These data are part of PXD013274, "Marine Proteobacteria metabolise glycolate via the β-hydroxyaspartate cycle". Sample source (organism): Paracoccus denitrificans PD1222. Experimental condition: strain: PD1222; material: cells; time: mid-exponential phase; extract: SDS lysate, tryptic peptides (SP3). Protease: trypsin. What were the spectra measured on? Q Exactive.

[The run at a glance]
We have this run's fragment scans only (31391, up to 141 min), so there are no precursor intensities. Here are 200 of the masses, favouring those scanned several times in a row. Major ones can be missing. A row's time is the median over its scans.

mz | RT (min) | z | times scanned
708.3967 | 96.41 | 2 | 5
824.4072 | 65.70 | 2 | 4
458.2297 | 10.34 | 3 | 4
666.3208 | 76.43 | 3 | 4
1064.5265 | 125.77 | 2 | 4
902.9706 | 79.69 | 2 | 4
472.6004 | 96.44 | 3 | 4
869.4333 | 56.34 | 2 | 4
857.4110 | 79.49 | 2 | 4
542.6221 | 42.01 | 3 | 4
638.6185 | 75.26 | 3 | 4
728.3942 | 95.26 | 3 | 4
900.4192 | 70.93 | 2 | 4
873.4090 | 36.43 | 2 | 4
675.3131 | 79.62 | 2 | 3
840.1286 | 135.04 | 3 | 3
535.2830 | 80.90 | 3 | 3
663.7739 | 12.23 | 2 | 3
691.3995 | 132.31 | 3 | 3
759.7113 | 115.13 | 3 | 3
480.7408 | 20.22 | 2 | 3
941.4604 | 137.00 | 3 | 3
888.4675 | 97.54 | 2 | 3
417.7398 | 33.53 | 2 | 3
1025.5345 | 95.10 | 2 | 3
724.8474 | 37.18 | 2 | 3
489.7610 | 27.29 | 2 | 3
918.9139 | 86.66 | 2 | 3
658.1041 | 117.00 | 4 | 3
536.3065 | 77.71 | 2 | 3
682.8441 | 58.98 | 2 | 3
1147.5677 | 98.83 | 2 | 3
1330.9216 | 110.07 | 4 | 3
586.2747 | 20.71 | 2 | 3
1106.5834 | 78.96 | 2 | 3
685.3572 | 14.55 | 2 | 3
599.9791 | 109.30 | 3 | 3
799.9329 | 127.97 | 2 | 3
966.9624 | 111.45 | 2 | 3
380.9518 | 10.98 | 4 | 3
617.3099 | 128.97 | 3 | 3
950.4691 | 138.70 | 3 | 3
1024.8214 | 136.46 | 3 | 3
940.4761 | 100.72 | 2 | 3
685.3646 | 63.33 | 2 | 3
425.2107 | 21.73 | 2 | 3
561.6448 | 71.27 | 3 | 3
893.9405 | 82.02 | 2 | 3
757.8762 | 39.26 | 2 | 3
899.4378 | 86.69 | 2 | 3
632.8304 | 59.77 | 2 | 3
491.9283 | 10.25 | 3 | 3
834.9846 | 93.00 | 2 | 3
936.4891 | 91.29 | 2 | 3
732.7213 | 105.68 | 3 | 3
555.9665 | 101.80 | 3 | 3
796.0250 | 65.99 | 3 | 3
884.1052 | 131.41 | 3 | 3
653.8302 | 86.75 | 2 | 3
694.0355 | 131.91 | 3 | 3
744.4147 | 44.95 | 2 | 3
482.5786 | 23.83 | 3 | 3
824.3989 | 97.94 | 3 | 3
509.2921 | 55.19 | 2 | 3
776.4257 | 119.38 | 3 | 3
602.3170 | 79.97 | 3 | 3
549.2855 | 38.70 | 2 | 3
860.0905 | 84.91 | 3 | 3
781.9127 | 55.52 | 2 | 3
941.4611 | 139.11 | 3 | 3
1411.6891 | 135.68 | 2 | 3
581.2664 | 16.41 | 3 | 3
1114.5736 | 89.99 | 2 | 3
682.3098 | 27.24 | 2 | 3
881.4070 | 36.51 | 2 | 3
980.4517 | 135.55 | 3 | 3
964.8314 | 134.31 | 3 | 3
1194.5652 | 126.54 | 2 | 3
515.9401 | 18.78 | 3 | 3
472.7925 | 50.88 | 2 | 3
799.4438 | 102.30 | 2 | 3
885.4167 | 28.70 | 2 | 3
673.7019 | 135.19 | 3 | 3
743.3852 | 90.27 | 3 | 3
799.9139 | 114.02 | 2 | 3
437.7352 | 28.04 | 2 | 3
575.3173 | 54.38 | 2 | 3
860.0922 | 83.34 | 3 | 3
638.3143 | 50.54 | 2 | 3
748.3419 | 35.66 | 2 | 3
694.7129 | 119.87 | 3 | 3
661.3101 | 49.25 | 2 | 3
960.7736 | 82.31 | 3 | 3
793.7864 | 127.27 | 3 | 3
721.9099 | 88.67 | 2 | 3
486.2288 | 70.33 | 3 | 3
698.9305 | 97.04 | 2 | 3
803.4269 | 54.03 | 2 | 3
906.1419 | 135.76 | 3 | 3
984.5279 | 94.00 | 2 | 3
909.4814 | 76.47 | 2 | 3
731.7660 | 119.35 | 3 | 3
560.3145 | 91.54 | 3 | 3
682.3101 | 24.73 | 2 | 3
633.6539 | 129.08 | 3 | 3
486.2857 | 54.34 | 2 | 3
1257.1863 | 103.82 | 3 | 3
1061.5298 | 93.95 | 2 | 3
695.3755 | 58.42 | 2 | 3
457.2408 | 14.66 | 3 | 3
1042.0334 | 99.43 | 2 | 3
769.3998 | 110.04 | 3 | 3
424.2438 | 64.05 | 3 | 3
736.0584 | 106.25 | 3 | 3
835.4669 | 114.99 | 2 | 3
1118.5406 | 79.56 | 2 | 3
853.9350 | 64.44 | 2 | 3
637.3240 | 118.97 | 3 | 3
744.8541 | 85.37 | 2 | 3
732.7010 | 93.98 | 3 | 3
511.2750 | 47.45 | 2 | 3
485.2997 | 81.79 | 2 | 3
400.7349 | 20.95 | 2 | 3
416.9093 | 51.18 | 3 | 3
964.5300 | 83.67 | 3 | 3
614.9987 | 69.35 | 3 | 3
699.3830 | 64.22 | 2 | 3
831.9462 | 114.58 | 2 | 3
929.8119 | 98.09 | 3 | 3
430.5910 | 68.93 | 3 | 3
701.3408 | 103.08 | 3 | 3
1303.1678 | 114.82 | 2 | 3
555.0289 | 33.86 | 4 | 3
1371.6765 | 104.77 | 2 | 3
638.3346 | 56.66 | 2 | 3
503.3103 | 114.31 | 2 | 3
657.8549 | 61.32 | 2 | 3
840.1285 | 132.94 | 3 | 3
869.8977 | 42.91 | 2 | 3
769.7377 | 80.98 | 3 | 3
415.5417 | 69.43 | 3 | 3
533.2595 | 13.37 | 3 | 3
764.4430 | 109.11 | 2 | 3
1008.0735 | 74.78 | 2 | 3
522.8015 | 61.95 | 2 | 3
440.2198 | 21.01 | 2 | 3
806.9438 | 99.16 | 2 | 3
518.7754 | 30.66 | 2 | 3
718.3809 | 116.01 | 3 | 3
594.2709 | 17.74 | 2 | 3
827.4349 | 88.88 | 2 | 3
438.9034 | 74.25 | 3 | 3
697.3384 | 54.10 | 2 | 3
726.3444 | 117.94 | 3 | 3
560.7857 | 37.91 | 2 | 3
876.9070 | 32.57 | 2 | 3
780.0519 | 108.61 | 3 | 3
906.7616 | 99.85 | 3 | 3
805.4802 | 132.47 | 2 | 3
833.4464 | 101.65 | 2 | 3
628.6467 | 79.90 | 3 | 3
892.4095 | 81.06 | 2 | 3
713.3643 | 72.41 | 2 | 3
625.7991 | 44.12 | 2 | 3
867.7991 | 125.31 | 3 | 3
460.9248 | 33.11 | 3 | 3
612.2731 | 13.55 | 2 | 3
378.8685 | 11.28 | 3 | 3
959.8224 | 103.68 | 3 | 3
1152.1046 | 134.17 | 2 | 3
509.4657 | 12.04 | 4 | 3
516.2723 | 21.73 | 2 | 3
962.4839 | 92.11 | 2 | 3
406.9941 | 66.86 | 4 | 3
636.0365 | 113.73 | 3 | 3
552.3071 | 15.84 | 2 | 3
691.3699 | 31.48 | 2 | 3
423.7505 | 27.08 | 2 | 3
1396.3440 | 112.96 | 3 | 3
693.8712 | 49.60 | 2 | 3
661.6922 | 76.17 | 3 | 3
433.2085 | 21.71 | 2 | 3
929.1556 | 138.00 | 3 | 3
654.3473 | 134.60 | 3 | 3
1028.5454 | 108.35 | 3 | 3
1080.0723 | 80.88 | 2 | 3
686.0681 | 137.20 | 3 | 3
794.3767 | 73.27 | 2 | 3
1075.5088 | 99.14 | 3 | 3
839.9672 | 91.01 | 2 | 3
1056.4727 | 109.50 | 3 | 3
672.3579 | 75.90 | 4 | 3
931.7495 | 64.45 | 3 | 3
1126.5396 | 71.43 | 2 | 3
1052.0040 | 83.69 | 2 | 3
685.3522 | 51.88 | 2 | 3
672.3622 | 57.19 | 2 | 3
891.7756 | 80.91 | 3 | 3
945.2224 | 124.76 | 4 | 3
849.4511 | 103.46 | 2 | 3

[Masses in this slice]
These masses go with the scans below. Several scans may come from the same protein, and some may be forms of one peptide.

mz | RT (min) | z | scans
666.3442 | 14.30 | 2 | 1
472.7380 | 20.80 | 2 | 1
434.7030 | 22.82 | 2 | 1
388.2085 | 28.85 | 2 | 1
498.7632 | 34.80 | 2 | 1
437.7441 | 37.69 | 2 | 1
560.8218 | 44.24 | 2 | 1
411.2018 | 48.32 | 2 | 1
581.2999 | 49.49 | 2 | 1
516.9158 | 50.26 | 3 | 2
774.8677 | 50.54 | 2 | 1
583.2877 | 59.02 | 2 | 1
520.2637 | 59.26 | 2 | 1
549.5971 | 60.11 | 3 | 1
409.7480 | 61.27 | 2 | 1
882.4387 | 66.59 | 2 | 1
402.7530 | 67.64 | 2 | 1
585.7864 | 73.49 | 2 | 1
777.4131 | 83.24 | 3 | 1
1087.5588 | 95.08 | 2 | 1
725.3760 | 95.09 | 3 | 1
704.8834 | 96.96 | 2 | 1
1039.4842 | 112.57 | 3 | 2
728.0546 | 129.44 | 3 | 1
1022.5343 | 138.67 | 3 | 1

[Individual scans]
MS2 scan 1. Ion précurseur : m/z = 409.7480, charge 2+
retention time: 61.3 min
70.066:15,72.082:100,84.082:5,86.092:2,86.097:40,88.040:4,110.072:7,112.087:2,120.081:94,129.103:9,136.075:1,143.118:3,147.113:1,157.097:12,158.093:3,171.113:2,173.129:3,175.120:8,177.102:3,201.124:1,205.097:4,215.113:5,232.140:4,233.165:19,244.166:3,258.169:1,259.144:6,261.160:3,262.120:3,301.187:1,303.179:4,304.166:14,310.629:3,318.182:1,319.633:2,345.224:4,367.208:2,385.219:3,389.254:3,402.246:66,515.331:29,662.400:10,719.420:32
Fragment annotation:
immonium V 72.082
immonium L/I 86.097
immonium R-NH3 112.087
immonium F 120.081
a2 129.103
internal IG-CO 143.118
b2 157.097
y1-NH3 158.093
internal IG 171.113
y1 175.120
internal GF-CO 177.102
internal GF 205.097
y2-NH3 215.113
y2 232.140
internal FI-CO 233.165
y5++ 258.169
internal FI 261.160
b3 304.166
internal GFI 318.182
y3 345.224
y4-NH3 385.219
y4 402.246
y5 515.331
y6 662.400
y7 719.420
Possible sequences:
1) VGFIGLGR: 99%
Source protein: Tartronate semialdehyde reductase (Pden_3216, A1B703)

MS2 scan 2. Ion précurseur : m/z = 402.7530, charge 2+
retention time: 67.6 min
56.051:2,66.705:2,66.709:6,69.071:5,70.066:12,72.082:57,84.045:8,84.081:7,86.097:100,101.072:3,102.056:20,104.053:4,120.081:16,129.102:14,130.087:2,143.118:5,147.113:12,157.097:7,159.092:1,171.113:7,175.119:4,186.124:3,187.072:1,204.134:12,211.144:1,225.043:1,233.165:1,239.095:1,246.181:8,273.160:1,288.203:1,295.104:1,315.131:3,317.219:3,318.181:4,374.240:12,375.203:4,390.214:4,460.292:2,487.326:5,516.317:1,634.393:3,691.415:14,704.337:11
Fragment annotation:
immonium K-NH3 84.081
immonium L/I 86.097
immonium F 120.081
y1-H2O 129.102
y1-NH3 130.087
a2 143.118
y1 147.113
b2 171.113
y2-H2O 186.124
y2 204.134
y3 317.219
b3 318.181
y4 374.240
internal GFIG 375.203
y5 487.326
y6 634.393
y7 691.415
Possible sequences:
1) IGFIGLGK: 99%
Source protein: a variant or close relative of Tartronate semialdehyde reductase (Pden_3216, A1B703)

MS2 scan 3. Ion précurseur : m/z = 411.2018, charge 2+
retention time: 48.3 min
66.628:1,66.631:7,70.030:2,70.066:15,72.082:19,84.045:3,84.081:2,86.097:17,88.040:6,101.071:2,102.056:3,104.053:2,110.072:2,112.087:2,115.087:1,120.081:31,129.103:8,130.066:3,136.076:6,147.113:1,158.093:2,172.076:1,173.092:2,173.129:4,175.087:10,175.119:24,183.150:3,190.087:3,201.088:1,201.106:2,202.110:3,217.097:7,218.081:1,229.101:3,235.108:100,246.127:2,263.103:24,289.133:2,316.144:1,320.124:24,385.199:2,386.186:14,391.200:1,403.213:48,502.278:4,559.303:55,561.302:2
Fragment annotation:
immonium P 70.066
immonium V 72.082
a1 88.040
immonium M 104.053
immonium R-NH3 112.087
immonium F 120.081
y1-NH3 158.093
y1 175.119
internal PM-CO 201.106
internal PM 229.101
a2 235.108
b2 263.103
y2-NH3 289.133
b3 320.124
y3-H2O 385.199
y3-NH3 386.186
y3 403.213
y4 502.278
y5 559.303
Possible sequences:
1) DFGVPMR: 99%
Source protein: Tartronate semialdehyde reductase (Pden_3216, A1B703)

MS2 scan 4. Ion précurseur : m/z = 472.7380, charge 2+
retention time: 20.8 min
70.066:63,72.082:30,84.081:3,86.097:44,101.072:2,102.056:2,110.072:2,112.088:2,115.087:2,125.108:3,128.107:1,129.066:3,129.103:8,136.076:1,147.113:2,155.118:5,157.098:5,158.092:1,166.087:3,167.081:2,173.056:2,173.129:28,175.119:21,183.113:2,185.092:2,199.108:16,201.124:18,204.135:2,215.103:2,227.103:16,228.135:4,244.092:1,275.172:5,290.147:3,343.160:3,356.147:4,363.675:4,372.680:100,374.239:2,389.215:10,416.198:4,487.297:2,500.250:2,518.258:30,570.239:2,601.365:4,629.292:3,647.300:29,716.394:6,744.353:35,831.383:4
Fragment annotation:
immonium P 70.066
immonium V 72.082
immonium L/I 86.097
immonium E 102.056
immonium R-NH3 112.088
internal SP-CO 157.098
y1-NH3 158.092
internal SP-H2O 167.081
a2 173.129
y1 175.119
b2-H2O 183.113
internal SP 185.092
internal PE-CO 199.108
b2 201.124
internal VD 215.103
internal PE 227.103
y2 290.147
internal PEE 356.147
y6-H2O++ 363.675
y6++ 372.680
y3 389.215
y7++ 416.198
y4-H2O 500.250
y4 518.258
internal PEEVD 570.239
y5-H2O 629.292
y5 647.300
y6 744.353
y7 831.383
Possible sequences:
1) LSPEEVDR: 99%
Source protein: Tartronate semialdehyde reductase (Pden_3216, A1B703)

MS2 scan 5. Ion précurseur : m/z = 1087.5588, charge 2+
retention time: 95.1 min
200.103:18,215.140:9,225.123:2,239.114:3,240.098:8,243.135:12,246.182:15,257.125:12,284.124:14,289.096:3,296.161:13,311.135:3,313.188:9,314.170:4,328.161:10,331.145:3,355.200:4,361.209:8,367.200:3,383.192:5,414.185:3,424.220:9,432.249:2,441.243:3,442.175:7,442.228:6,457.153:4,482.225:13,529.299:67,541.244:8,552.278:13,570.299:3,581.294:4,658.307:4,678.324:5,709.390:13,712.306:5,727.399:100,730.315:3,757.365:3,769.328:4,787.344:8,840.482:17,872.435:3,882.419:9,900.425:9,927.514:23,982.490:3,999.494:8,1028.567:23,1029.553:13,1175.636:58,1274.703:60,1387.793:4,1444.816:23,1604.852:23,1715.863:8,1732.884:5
Fragment annotation:
internal AQ 200.103
a2 215.140
b2-H2O 225.123
b2 243.135
y2 246.182
internal QQ 257.125
internal PAD 284.124
internal QC(+57.02) 289.096
b3-H2O 296.161
internal LAQ 313.188
b3 314.170
internal AQQ 328.161
internal C(+57.02)GI 331.145
y3 361.209
internal PTPA 367.200
internal PADV 383.192
b4-H2O 424.220
y4 432.249
internal LAQQ 441.243
b4 442.228
internal PTPAD 482.225
y5 529.299
b5-H2O 552.278
b5 570.299
internal PTPADV 581.294
y7-H2O 709.390
b6-H2O 712.306
y7 727.399
b6 730.315
b7-H2O 769.328
b7 787.344
y8 840.482
a8 872.435
b8-H2O 882.419
b8 900.425
y9 927.514
b9 999.494
y10 1028.567
y11 1175.636
y12 1274.703
y13 1387.793
y14 1444.816
y15 1604.852
y16-NH3 1715.863
y16 1732.884
Possible sequences:
1) ELAQQC(+57.02)GIVFTSLPTPADVK: 99%
Source protein: Tartronate semialdehyde reductase (Pden_3216, A1B703)

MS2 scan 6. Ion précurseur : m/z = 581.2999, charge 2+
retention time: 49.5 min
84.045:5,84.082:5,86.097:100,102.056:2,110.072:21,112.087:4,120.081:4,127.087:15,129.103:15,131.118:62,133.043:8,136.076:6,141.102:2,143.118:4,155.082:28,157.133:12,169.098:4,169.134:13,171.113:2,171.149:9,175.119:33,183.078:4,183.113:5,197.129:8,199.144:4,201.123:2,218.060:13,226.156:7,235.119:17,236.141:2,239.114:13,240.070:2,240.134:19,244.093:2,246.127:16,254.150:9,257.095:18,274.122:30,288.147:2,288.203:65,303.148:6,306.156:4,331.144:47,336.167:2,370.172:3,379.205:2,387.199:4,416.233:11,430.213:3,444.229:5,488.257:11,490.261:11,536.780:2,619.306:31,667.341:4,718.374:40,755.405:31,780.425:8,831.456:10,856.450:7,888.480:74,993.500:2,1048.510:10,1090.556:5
Fragment annotation:
immonium E-H2O 84.045
immonium L/I 86.097
immonium E 102.056
immonium R-NH3 112.087
immonium C(cam) 133.043
internal GL-CO 143.118
internal GL 171.113
y1 175.119
internal C(+57.02)G 218.060
a2 246.127
b2 274.122
y2 288.203
a3 303.148
b3 331.144
y7++ 416.233
internal C(+57.02)GLV 430.213
b4 444.229
y4 490.261
y5 619.306
y6 718.374
y7 831.456
y8 888.480
y9 1048.510
Possible sequences:
1) LC(+57.02)GLVESDIR: 99%
Source protein: Tartronate semialdehyde reductase (Pden_3216, A1B703)

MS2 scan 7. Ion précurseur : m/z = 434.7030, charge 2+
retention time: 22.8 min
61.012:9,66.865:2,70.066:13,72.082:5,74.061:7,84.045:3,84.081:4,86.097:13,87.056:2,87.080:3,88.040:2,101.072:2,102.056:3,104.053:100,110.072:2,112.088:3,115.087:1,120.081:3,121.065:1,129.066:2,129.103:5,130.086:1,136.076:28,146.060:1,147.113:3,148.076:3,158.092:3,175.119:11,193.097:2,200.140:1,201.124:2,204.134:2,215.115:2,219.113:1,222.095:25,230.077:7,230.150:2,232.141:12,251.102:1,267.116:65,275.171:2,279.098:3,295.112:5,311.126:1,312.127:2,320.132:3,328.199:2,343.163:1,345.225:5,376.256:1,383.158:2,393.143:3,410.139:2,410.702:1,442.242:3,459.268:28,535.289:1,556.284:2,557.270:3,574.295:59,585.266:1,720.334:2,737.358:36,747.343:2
Fragment annotation:
immonium L/I 86.097
immonium N 87.056
immonium D 88.040
immonium M 104.053
immonium R-NH3 112.088
immonium Y 136.076
y1-NH3 158.092
y1 175.119
y2-NH3 215.115
internal DN 230.077
y2 232.141
internal YD-CO 251.102
a2 267.116
internal YD 279.098
b2 295.112
y3-NH3 328.199
internal DNI 343.163
y3 345.225
internal YDN 393.143
b3 410.139
y4-NH3 442.242
y4 459.268
y5-H2O 556.284
y5-NH3 557.270
y5 574.295
y6-NH3 720.334
y6 737.358
Possible sequences:
1) MYDNIGR: 99%
Source protein: Tartronate semialdehyde reductase (Pden_3216, A1B703)

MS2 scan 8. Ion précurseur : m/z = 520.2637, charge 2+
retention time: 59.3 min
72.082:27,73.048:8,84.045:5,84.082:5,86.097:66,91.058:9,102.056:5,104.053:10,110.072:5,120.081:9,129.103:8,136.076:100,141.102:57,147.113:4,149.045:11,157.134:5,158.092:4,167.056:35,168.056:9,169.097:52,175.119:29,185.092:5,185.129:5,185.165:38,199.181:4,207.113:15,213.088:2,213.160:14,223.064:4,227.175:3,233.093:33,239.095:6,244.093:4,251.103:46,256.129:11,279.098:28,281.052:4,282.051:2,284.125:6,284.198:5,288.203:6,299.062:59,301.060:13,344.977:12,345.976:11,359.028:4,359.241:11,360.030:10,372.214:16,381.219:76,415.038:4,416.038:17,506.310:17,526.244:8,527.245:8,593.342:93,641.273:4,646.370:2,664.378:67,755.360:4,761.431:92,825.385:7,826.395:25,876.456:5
Fragment annotation:
immonium L/I 86.097
immonium F 120.081
immonium Y 136.076
internal PA-CO 141.102
internal AL-CO 157.134
y1-NH3 158.092
internal PA 169.097
y1 175.119
internal DP-CO 185.092
internal AL 185.129
internal DP 213.088
a2 251.103
internal PAS 256.129
b2 279.098
internal DPA 284.125
y2 288.203
y3 359.241
y7-H2O++ 372.214
y7++ 381.219
y4 506.310
y5 593.342
y6-H2O 646.370
y6 664.378
y7 761.431
y8 876.456
Possible sequences:
1) YDPASFALR: 99%
Source protein: Tartronate semialdehyde reductase (Pden_3216, A1B703)

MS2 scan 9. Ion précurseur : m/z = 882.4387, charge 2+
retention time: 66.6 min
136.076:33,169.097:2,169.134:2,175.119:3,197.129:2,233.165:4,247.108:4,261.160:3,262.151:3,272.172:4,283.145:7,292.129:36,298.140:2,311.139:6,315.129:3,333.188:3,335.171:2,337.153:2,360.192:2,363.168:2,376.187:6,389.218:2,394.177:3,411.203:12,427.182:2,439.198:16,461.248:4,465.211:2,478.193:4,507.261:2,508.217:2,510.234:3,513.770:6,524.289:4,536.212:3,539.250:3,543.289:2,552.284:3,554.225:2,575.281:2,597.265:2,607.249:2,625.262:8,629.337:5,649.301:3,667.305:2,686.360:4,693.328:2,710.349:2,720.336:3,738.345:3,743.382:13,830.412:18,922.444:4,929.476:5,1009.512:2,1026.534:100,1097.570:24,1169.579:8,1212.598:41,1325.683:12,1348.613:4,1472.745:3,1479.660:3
Fragment annotation:
immonium Y 136.076
internal AP 169.097
internal PV-CO 169.134
y1 175.119
internal PV 197.129
internal FI-CO 233.165
internal FI 261.160
y2 262.151
internal YF-CO 283.145
b3 292.129
internal YF 311.139
y3 333.188
internal FID 376.187
a4 411.203
b4 439.198
y5 461.248
y12++ 513.770
a5 524.289
internal YFID 539.250
b5 552.284
y7 629.337
b6-H2O 649.301
b6 667.305
y8 686.360
a7 710.349
b7-H2O 720.336
b7 738.345
y9 743.382
y10 830.412
y11 929.476
y12-NH3 1009.512
y12 1026.534
y13 1097.570
y14 1212.598
y15 1325.683
y16 1472.745
Possible sequences:
1) GAYFIDAPVSGGPAGAASR: 99%
Source protein: Tartronate semialdehyde reductase (Pden_3216, A1B703)

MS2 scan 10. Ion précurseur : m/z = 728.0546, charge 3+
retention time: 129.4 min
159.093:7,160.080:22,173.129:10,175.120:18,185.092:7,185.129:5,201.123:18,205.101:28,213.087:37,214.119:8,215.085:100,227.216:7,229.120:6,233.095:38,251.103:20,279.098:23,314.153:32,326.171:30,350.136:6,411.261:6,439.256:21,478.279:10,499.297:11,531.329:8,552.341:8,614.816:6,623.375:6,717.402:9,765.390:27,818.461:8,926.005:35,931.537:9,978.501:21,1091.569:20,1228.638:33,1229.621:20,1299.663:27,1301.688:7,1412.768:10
Fragment annotation:
immonium W 159.093
internal TV-CO 173.129
y1 175.120
internal PD-CO 185.092
internal LA 185.129
internal TV 201.123
a2 205.101
internal PD 213.087
b2-H2O 215.085
internal DI 229.120
b2 233.095
b3-H2O 314.153
internal PDI 326.171
internal PDII 439.256
y5 531.329
internal PDIIL 552.341
y10++ 614.816
internal PDIILA 623.375
y6 717.402
y7 818.461
y16++ 926.005
y8 931.537
y9 1091.569
y10 1228.638
y11 1299.663
y12 1412.768
Possible sequences:
1) MTVPDIILAHC(+57.02)LTWALTAR: 99%
Source protein: Glutathione S-transferase, N-terminal domain (Pden_2769, A1B5Q9)

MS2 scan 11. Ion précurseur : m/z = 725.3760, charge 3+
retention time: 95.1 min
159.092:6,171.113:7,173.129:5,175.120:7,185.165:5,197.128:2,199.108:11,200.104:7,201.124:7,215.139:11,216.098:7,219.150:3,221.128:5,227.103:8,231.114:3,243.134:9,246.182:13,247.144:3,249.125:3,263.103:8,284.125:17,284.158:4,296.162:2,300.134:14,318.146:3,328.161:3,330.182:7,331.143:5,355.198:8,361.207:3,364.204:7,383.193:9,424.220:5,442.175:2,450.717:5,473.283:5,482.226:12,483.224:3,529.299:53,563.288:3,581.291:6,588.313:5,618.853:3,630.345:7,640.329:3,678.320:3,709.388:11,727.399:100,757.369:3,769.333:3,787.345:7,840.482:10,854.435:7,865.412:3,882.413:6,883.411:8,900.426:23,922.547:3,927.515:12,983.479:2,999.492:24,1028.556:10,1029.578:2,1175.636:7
Same neutral mass as scan 5, at another charge and at about the same time. The peaks in common include scan 5's y2, y3, y5, y7, y8, y9, y10 and y11.
Fragment annotation:
internal GI 171.113
internal SL-CO 173.129
internal PT 199.108
internal AQ 200.104
internal SL 201.124
a2 215.139
internal VF-CO 219.150
internal FT-CO 221.128
internal FT-H2O 231.114
b2 243.134
y2 246.182
internal VF 247.144
internal FT 249.125
internal PAD 284.125
b3-H2O 296.162
internal AQQ 328.161
internal C(+57.02)GI 331.143
y7-H2O++ 355.198
y3 361.207
y7++ 364.204
internal PADV 383.193
b4-H2O 424.220
internal PTPAD 482.226
y5 529.299
internal PTPADV 581.291
y11++ 588.313
y6 630.345
y7-H2O 709.388
y7 727.399
b7-H2O 769.333
b7 787.345
y8 840.482
b8-H2O 882.413
b8 900.426
y9 927.515
b9 999.492
y10 1028.556
y11 1175.636
Possible sequences:
1) ELAQQC(+57.02)GIVFTSLPTPADVK: 99%
Source protein: Tartronate semialdehyde reductase (Pden_3216, A1B703)

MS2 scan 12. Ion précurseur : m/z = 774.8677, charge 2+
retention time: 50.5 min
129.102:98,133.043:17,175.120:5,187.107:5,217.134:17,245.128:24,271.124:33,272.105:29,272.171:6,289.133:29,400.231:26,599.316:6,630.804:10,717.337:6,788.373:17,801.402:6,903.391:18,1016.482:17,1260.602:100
Fragment annotation:
a1 133.043
y1 175.120
internal PF-CO 217.134
internal PF 245.128
b2-H2O 271.124
b2-NH3 272.105
y2 272.171
b2 289.133
y3 400.231
y11++ 630.804
y6 717.337
y7 788.373
y8 903.391
y9 1016.482
y11 1260.602
Possible sequences:
1) C(+57.02)KPFLDAMADQPR: 98%
Source protein: Tartronate semialdehyde reductase (Pden_3216, A1B703)

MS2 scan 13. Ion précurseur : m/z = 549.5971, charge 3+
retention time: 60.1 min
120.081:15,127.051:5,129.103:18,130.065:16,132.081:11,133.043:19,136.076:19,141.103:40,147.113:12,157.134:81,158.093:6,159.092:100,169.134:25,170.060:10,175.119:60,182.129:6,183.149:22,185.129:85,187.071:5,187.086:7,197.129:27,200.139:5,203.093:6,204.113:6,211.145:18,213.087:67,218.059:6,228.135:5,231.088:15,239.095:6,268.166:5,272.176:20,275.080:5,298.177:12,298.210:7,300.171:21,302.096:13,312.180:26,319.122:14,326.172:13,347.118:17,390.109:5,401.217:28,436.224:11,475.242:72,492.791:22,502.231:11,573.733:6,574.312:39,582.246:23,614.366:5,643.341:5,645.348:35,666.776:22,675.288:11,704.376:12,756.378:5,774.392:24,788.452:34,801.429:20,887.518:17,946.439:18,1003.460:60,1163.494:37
Fragment annotation:
immonium C(cam) 133.043
immonium Y 136.076
a2 157.134
y1-NH3 158.093
immonium W 159.092
y1 175.119
b2 185.129
internal C(+57.02)G 218.059
internal IW-CO 272.176
internal C(+57.02)GG 275.080
b3 298.210
internal IW 300.171
y2 312.180
internal WC(+57.02)-CO 319.122
internal WC(+57.02) 347.118
internal C(+57.02)GGD 390.109
y3 475.242
y9++ 502.231
y10-NH3++ 573.733
y4 574.312
y10++ 582.246
y5 645.348
y11-NH3++ 666.776
y11++ 675.288
y6-H2O 756.378
y6 774.392
y8 946.439
y9 1003.460
y10 1163.494
Possible sequences:
1) LAIWC(+57.02)GGDEAVYHR: 99%
Source protein: Tartronate semialdehyde reductase (Pden_3216, A1B703)

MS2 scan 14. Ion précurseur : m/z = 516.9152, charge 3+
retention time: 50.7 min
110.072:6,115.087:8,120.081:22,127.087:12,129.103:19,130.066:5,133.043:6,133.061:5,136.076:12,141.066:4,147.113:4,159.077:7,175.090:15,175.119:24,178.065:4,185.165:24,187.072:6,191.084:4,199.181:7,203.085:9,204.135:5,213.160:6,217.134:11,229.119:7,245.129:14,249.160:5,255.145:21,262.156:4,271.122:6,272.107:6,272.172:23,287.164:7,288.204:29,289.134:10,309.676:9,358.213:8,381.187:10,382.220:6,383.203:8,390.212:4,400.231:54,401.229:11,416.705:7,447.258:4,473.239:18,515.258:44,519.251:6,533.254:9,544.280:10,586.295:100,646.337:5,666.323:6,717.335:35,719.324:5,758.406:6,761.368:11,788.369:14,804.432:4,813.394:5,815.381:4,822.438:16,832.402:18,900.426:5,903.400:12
The same neutral mass as scan 12, in a different charge state and at about the same time. Recurring here: scan 12's b2, y1, y2, y3, y6, y7 and y8.
Fragment annotation:
immonium F 120.081
a1 133.043
internal DA-CO 159.077
internal AM-CO 175.090
y1 175.119
internal DA 187.072
internal AM 203.085
internal PF-CO 217.134
internal LD 229.119
internal PF 245.129
y2-NH3 255.145
b2-H2O 271.122
b2-NH3 272.107
y2 272.172
b2 289.134
internal PFL 358.213
b6++ 381.187
y3-H2O 382.220
y3-NH3 383.203
y3 400.231
b7++ 416.705
internal PFLD 473.239
y4 515.258
b4 533.254
internal PFLDA 544.280
y5 586.295
b5 646.337
y6 717.335
b6 761.368
y7 788.369
b7-NH3 815.381
b7 832.402
y8 903.400
Possible sequences:
1) C(+57.02)KPFLDAMADQPR: 98%
Source protein: Tartronate semialdehyde reductase (Pden_3216, A1B703)
Likely also present: MSFFEGSAR (2+), giving y4 390.212, y5 519.251, y6 666.323, y7 813.394, y8 900.426

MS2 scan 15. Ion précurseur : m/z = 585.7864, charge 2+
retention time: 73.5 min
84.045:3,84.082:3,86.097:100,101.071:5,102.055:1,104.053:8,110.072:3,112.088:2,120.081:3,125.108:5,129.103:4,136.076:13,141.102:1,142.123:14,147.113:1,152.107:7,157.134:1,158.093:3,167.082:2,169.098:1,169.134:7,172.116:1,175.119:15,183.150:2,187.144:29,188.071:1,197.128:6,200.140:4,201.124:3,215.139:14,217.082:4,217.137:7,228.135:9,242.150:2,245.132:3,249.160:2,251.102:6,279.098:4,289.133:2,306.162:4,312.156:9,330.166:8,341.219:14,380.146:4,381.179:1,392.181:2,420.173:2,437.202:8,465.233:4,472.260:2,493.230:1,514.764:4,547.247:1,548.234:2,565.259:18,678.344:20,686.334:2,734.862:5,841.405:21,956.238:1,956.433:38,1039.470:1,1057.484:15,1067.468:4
Fragment annotation:
immonium Q-NH3 84.045
immonium L/I 86.097
immonium Q 101.071
immonium M 104.053
immonium R-NH3 112.088
immonium Y 136.076
y1-NH3 158.093
y1 175.119
a2 187.144
b2-H2O 197.128
b2 215.139
internal TD 217.082
internal LQ 242.150
internal DY-CO 251.102
internal DY 279.098
y2-NH3 289.133
y2 306.162
b3-H2O 312.156
b3 330.166
internal TDY 380.146
internal DYL 392.181
y3-NH3 420.173
y3 437.202
a4 465.233
b4 493.230
y4-H2O 547.247
y4-NH3 548.234
y4 565.259
y5 678.344
y6 841.405
y7 956.433
y8-H2O 1039.470
y8 1057.484
Possible sequences:
1) LTDYLQMMR: 99%
Source protein: Glutathione S-transferase, N-terminal domain (Pden_2769, A1B5Q9)

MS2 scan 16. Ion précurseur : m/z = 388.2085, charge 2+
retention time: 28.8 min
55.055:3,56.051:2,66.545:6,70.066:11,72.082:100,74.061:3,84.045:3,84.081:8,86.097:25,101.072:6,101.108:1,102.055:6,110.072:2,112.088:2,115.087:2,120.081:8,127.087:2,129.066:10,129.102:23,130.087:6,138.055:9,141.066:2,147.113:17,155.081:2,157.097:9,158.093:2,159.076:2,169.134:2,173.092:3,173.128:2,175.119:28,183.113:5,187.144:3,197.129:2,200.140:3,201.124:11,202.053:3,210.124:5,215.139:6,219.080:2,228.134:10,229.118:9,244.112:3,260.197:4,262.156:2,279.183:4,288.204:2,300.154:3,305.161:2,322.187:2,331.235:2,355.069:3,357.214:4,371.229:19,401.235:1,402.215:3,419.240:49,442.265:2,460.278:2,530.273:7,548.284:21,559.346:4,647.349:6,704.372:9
Fragment annotation:
immonium P 70.066
immonium V 72.082
immonium E-H2O 84.045
a2 101.072
immonium E 102.055
immonium R-NH3 112.088
immonium F 120.081
b2 129.066
internal GV-CO 129.102
internal GV 157.097
y1-NH3 158.093
y1 175.119
a3 200.140
internal VE-CO 201.124
b3-H2O 210.124
b3 228.134
internal VE 229.118
y2-NH3 305.161
y2 322.187
y3-NH3 402.215
y3 419.240
y4-H2O 530.273
y4 548.284
y5 647.349
y6 704.372
Possible sequences:
1) AGVEPFR: 99%
Source protein: Tartronate semialdehyde reductase (Pden_3216, A1B703)

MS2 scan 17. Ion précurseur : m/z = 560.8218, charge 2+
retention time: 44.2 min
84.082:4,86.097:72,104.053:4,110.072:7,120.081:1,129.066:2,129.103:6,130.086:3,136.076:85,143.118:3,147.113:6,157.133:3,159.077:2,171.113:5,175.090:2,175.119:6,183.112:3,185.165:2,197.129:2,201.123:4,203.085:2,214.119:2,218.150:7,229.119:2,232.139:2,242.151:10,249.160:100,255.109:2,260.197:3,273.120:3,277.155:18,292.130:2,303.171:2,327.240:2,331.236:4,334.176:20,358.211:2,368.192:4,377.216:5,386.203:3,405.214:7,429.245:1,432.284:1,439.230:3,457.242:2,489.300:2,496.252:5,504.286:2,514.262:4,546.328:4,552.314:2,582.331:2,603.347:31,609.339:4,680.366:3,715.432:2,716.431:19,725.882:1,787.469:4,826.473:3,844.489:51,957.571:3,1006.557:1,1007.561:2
Fragment annotation:
immonium K-NH3 84.082
immonium L/I 86.097
internal GA 129.066
y1-H2O 129.103
y1-NH3 130.086
immonium Y 136.076
internal IG-CO 143.118
y1 147.113
internal GT 159.077
internal IG 171.113
y2-NH3 201.123
y2 218.150
internal IGA 242.151
a2 249.160
internal GGGT 273.120
b2 277.155
y3 331.236
b3 334.176
a4 377.216
b4 405.214
y4 432.284
y5 489.300
y6 546.328
precursor-NH3++ 552.314
y7 603.347
y8 716.431
y9 787.469
y10-H2O 826.473
y10 844.489
y11 957.571
Possible sequences:
1) YIGAIGGGTIAK: 99%
Source protein: Tartronate semialdehyde reductase (Pden_3216, A1B703)

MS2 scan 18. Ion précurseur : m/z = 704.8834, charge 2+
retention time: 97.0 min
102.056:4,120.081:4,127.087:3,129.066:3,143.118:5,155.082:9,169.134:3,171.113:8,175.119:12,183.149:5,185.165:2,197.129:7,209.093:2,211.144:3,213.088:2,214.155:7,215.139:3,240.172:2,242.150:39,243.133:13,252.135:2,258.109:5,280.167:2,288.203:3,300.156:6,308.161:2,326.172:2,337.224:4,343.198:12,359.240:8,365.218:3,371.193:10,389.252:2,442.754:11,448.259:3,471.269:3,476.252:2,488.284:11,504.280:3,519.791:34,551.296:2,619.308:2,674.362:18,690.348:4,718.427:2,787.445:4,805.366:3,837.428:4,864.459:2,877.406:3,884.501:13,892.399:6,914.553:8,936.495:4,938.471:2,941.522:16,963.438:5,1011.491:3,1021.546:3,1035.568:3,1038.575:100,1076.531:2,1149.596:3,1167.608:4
Fragment annotation:
immonium E 102.056
internal PG-CO 127.087
b2 129.066
internal GL-CO 143.118
internal PG 155.082
internal GL 171.113
y1 175.119
internal PL-CO 183.149
internal PL 211.144
a3 214.155
internal LE-CO 215.139
b3 242.150
internal LE 243.133
internal PGP 252.135
y2 288.203
internal GLE 300.156
a4 343.198
y3 359.240
internal PGPL 365.218
b4 371.193
y7++ 442.754
y8++ 471.269
y4 488.284
y9++ 519.791
internal PGPLW 551.296
y5 674.362
y6 787.445
y7 884.501
y8 941.522
y9-NH3 1021.546
y9 1038.575
y10 1167.608
Possible sequences:
1) AGLEPGPLWEAIR: 99%
Source protein: Tartronate semialdehyde reductase (Pden_3216, A1B703)

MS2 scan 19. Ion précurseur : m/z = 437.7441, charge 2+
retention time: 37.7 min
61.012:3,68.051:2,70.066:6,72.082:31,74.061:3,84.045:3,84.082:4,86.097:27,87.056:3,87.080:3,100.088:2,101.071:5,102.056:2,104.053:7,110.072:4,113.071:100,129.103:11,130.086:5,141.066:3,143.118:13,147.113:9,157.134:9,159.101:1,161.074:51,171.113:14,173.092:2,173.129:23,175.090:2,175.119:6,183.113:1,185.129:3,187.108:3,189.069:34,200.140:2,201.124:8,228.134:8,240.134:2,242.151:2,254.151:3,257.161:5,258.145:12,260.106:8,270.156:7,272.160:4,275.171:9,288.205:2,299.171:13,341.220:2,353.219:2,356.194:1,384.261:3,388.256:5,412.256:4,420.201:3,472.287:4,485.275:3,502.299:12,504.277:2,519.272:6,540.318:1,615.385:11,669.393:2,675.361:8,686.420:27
Fragment annotation:
immonium Q-NH3 84.045
immonium K-NH3 84.082
immonium L/I 86.097
immonium N 87.056
immonium Q 101.071
immonium M 104.053
y1-H2O 129.103
y1-NH3 130.086
y1 147.113
a2 161.074
b2 189.069
y2-H2O 257.161
y2-NH3 258.145
b3 260.106
y2 275.171
internal ALN 299.171
internal LNL 341.220
internal NLQ 356.194
y3 388.256
internal ALNL 412.256
y4-NH3 485.275
y4 502.299
y5 615.385
y6-NH3 669.393
y6 686.420
Possible sequences:
1) GMALNLQK: 99%
Source protein: Tartronate semialdehyde reductase (Pden_3216, A1B703)

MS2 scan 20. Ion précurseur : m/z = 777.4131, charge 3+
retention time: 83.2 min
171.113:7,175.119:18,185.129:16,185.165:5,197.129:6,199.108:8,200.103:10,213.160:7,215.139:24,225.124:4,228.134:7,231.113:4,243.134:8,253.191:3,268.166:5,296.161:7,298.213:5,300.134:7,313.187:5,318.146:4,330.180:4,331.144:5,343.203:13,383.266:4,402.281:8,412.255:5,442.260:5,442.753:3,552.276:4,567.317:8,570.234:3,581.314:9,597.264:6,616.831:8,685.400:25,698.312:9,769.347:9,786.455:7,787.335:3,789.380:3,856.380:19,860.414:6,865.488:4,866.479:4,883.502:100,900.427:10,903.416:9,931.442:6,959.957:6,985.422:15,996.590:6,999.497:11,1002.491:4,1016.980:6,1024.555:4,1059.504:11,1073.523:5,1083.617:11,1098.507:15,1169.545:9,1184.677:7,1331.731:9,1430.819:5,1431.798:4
Against scan 11, this peptide measures about 156.11 Da heavier. The peaks in common include that scan's b2, b7, b8 and b9. Shifted by that mass, divided by the ion's charge: that scan's y5 to 685.400 (y6 here), y6 to 786.455 (y7 here), y7 to 883.502 (y8 here), y7++ to 442.260 (y8++ here), y8 to 996.590 (y9 here).
Fragment annotation:
internal GI 171.113
y1 175.119
internal IV-CO 185.165
internal PT 199.108
internal AQ 200.103
internal IV 213.160
a2 215.139
b2-H2O 225.124
b2 243.134
b3-H2O 296.161
internal LAQ 313.187
internal C(+57.02)GI 331.144
y6++ 343.203
y3 402.281
y8++ 442.260
b5-H2O 552.276
y6 685.400
y7 786.455
b7 787.335
y8-H2O 865.488
y8-NH3 866.479
y8 883.502
b8 900.427
y9 996.590
b9 999.497
y10 1083.617
y11 1184.677
y12 1331.731
y13 1430.819
Possible sequences:
1) ELAQQC(+57.02)GIVFTSLPTPADVKR: 99%
Source protein: Tartronate semialdehyde reductase (Pden_3216, A1B703)
Likely also present: ALLNLGHTFGHALESATGYSDR (3+), giving b2 185.129, b3 298.213, b4 412.255, y5 597.264, y6 698.312, y7 769.347, y8 856.380, y9 985.422, b10 1024.555, y10 1098.507, y11 1169.545

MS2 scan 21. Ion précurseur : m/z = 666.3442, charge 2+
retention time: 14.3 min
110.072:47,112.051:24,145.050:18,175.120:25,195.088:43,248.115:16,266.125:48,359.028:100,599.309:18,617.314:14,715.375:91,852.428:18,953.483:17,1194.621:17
Fragment annotation:
immonium H 110.072
y1 175.120
b2 195.088
b3-H2O 248.115
b3 266.125
b6-H2O 599.309
b6 617.314
y7 715.375
y8 852.428
y9 953.483
y12 1194.621
Possible sequences:
1) HGALTHPAGSLDR: 99%
Source protein: Glutathione S-transferase, N-terminal domain (Pden_2769, A1B5Q9)

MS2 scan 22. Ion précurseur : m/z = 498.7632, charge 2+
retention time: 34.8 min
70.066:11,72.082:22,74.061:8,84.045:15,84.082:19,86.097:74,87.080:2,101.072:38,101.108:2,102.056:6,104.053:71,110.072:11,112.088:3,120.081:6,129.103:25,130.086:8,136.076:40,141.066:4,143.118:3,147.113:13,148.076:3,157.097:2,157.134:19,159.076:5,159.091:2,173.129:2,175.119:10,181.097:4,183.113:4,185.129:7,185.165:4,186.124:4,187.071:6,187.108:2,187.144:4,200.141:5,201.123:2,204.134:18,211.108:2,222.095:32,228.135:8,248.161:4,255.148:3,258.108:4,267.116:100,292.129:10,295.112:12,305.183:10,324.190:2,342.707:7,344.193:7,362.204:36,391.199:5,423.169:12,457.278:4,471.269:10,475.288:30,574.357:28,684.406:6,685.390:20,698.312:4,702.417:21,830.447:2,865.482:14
Fragment annotation:
immonium V 72.082
immonium T 74.061
immonium Q-NH3 84.045
immonium K-NH3 84.082
immonium L/I 86.097
immonium Q 101.072
immonium K 101.108
immonium M 104.053
y1-H2O 129.103
y1-NH3 130.086
immonium Y 136.076
internal GT-H2O 141.066
y1 147.113
internal GT 159.076
y2-H2O 186.124
y2-NH3 187.108
internal QV-CO 200.141
y2 204.134
internal QV 228.135
a2 267.116
internal YQ 292.129
b2 295.112
y3 305.183
y7-H2O++ 342.707
y4-H2O 344.193
y4 362.204
internal YQV 391.199
b3 423.169
y5-H2O 457.278
y5 475.288
y6 574.357
y7-H2O 684.406
y7-NH3 685.390
y7 702.417
y8 865.482
Possible sequences:
1) MYQVIGTGK: 99%
Source protein: Glutathione S-transferase, N-terminal domain (Pden_2769, A1B5Q9)

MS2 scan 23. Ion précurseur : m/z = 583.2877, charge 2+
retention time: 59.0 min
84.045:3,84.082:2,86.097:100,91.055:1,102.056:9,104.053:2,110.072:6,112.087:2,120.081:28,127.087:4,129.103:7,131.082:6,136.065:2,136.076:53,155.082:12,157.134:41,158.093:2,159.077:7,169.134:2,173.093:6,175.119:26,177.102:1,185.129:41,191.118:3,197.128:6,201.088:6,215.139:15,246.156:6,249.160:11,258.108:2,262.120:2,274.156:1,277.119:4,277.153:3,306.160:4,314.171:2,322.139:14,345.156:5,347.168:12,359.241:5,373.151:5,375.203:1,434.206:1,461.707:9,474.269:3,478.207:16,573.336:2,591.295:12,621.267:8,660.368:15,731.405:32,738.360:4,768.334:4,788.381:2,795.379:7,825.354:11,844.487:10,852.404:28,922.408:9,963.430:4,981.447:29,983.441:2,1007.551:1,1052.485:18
Fragment annotation:
immonium E-H2O 84.045
immonium L/I 86.097
immonium E 102.056
immonium M 104.053
immonium R-NH3 112.087
immonium F 120.081
a2 157.134
y1-NH3 158.093
internal AE-CO 173.093
y1 175.119
b2 185.129
internal AE 201.088
internal AEG 258.108
internal GGF 262.120
b3 314.171
y3 347.168
internal GGFL 375.203
y4 478.207
y5 591.295
y6 738.360
y7 795.379
y8 852.404
y9-H2O 963.430
y9 981.447
y10 1052.485
Possible sequences:
1) IAEGGFLMGDR: 99%
Source protein: Glutathione S-transferase, N-terminal domain (Pden_2769, A1B5Q9)
Likely also present: SAYLASVDLAR (2+), giving b2 159.077, y2 246.156, b3 322.139, y3 359.241, y4 474.269, y5 573.336, y6 660.368, y7 731.405, y8 844.487, y9 1007.551

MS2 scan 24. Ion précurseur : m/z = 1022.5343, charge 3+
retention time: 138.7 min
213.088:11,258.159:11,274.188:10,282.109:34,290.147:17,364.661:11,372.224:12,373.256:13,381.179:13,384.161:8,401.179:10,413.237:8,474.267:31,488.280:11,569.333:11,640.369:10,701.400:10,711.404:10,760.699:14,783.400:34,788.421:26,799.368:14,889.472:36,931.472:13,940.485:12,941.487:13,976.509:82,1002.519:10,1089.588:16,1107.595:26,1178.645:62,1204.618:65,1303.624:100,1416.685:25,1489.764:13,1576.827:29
Fragment annotation:
internal PD 213.088
y2 274.188
y3 373.256
internal WVD 401.179
internal VDVV 413.237
y4 488.280
y5-H2O 569.333
y7 788.421
y8 889.472
y9 976.509
y10 1089.588
b12 1107.595
b13 1178.645
y11 1204.618
y13 1489.764
b17 1576.827
Possible sequences:
1) VGLGPDGLVEGLAPDSVWVDLSTNSVDVVR: 90%
Source protein: Tartronate semialdehyde reductase (Pden_3216, A1B703)
Likely also present: GVLEAVAAVNGEIAENLIGEDATEQVAIDR (3+), giving y2 290.147, y4 474.267, b7 640.369, b8 711.404, y9 1002.519

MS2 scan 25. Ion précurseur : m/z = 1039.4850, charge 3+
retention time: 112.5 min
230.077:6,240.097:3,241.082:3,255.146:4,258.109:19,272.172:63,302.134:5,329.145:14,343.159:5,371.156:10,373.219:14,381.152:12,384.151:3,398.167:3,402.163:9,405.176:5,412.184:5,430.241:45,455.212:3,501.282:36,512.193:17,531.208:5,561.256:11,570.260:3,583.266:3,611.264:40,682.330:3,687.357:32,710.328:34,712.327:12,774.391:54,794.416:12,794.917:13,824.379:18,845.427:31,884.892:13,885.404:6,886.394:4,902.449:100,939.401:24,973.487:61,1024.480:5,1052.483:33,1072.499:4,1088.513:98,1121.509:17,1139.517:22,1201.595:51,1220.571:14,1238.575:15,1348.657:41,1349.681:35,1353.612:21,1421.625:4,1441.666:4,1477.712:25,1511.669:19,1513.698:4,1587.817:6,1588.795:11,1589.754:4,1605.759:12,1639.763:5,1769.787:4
Fragment annotation:
internal ND 230.077
internal QE-H2O 240.097
y2-NH3 255.146
internal QE 258.109
y2 272.172
internal SVD 302.134
internal VND 329.145
internal NDL 343.159
y3 373.219
b4 381.152
internal DSAQ 402.163
internal QEF 405.176
y4 430.241
y5 501.282
b5 512.193
b11-H2O++ 561.256
b11++ 570.260
a6 583.266
b6 611.264
a7 682.330
y6 687.357
b7 710.328
y7 774.391
b8 824.379
y8 845.427
b17++ 884.892
y9 902.449
b9 939.401
y10 973.487
y20-NH3++ 1024.480
b10 1052.483
y11 1088.513
b11-H2O 1121.509
b11 1139.517
y12 1201.595
b12-H2O 1220.571
b12 1238.575
y13 1348.657
b13 1353.612
y14 1477.712
b15 1511.669
y15 1605.759
Possible sequences:
1) AGHDMVVNDLSVDSAQEFLDAGASWAGTPR: 99%
Source protein: Tartronate semialdehyde reductase (Pden_3216, A1B703)

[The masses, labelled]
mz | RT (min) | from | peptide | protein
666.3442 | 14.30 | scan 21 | HGALTHPAGSLDR | Glutathione S-transferase, N-terminal domain (A1B5Q9)
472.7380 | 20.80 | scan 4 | LSPEEVDR | Tartronate semialdehyde reductase (A1B703)
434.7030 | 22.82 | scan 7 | MYDNIGR | Tartronate semialdehyde reductase (A1B703)
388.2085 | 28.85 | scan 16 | AGVEPFR | Tartronate semialdehyde reductase (A1B703)
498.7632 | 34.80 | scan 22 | MYQVIGTGK | Glutathione S-transferase, N-terminal domain (A1B5Q9)
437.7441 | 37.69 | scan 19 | GMALNLQK | Tartronate semialdehyde reductase (A1B703)
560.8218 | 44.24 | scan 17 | YIGAIGGGTIAK | Tartronate semialdehyde reductase (A1B703)
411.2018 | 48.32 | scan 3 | DFGVPMR | Tartronate semialdehyde reductase (A1B703)
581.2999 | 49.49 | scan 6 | LC(+57.02)GLVESDIR | Tartronate semialdehyde reductase (A1B703)
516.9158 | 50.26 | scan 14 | C(+57.02)KPFLDAMADQPR | Tartronate semialdehyde reductase (A1B703)
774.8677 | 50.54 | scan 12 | C(+57.02)KPFLDAMADQPR | Tartronate semialdehyde reductase (A1B703)
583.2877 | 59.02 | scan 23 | IAEGGFLMGDR | Glutathione S-transferase, N-terminal domain (A1B5Q9)
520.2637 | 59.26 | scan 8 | YDPASFALR | Tartronate semialdehyde reductase (A1B703)
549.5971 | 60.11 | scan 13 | LAIWC(+57.02)GGDEAVYHR | Tartronate semialdehyde reductase (A1B703)
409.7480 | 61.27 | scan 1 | VGFIGLGR | Tartronate semialdehyde reductase (A1B703)
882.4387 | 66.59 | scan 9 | GAYFIDAPVSGGPAGAASR | Tartronate semialdehyde reductase (A1B703)
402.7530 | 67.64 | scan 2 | IGFIGLGK | a variant or close relative of Tartronate semialdehyde reductase (A1B703)
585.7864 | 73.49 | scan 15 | LTDYLQMMR | Glutathione S-transferase, N-terminal domain (A1B5Q9)
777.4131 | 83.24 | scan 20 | ELAQQC(+57.02)GIVFTSLPTPADVKR | Tartronate semialdehyde reductase (A1B703)
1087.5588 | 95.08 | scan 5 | ELAQQC(+57.02)GIVFTSLPTPADVK | Tartronate semialdehyde reductase (A1B703)
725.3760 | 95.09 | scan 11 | ELAQQC(+57.02)GIVFTSLPTPADVK | Tartronate semialdehyde reductase (A1B703)
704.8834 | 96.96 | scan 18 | AGLEPGPLWEAIR | Tartronate semialdehyde reductase (A1B703)
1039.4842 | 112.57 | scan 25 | AGHDMVVNDLSVDSAQEFLDAGASWAGTPR | Tartronate semialdehyde reductase (A1B703)
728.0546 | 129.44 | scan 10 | MTVPDIILAHC(+57.02)LTWALTAR | Glutathione S-transferase, N-terminal domain (A1B5Q9)
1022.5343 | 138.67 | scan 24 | VGLGPDGLVEGLAPDSVWVDLSTNSVDVVR | Tartronate semialdehyde reductase (A1B703)

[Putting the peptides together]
- Scans 1, 2, 3, 4, 5, 6, 7, 8, 9, 11, 12, 13, 14, 16, 17, 18, 19, 20, 24 and 25: 18 peptides of Tartronate semialdehyde reductase (Pden_3216, A1B703) or of its close relatives.
- Scans 10, 15, 21, 22 and 23: 5 peptides of Glutathione S-transferase, N-terminal domain (Pden_2769, A1B5Q9). These scans cover residues 1-9, 71-83, 139-168 and 176-184 of its 195 residues.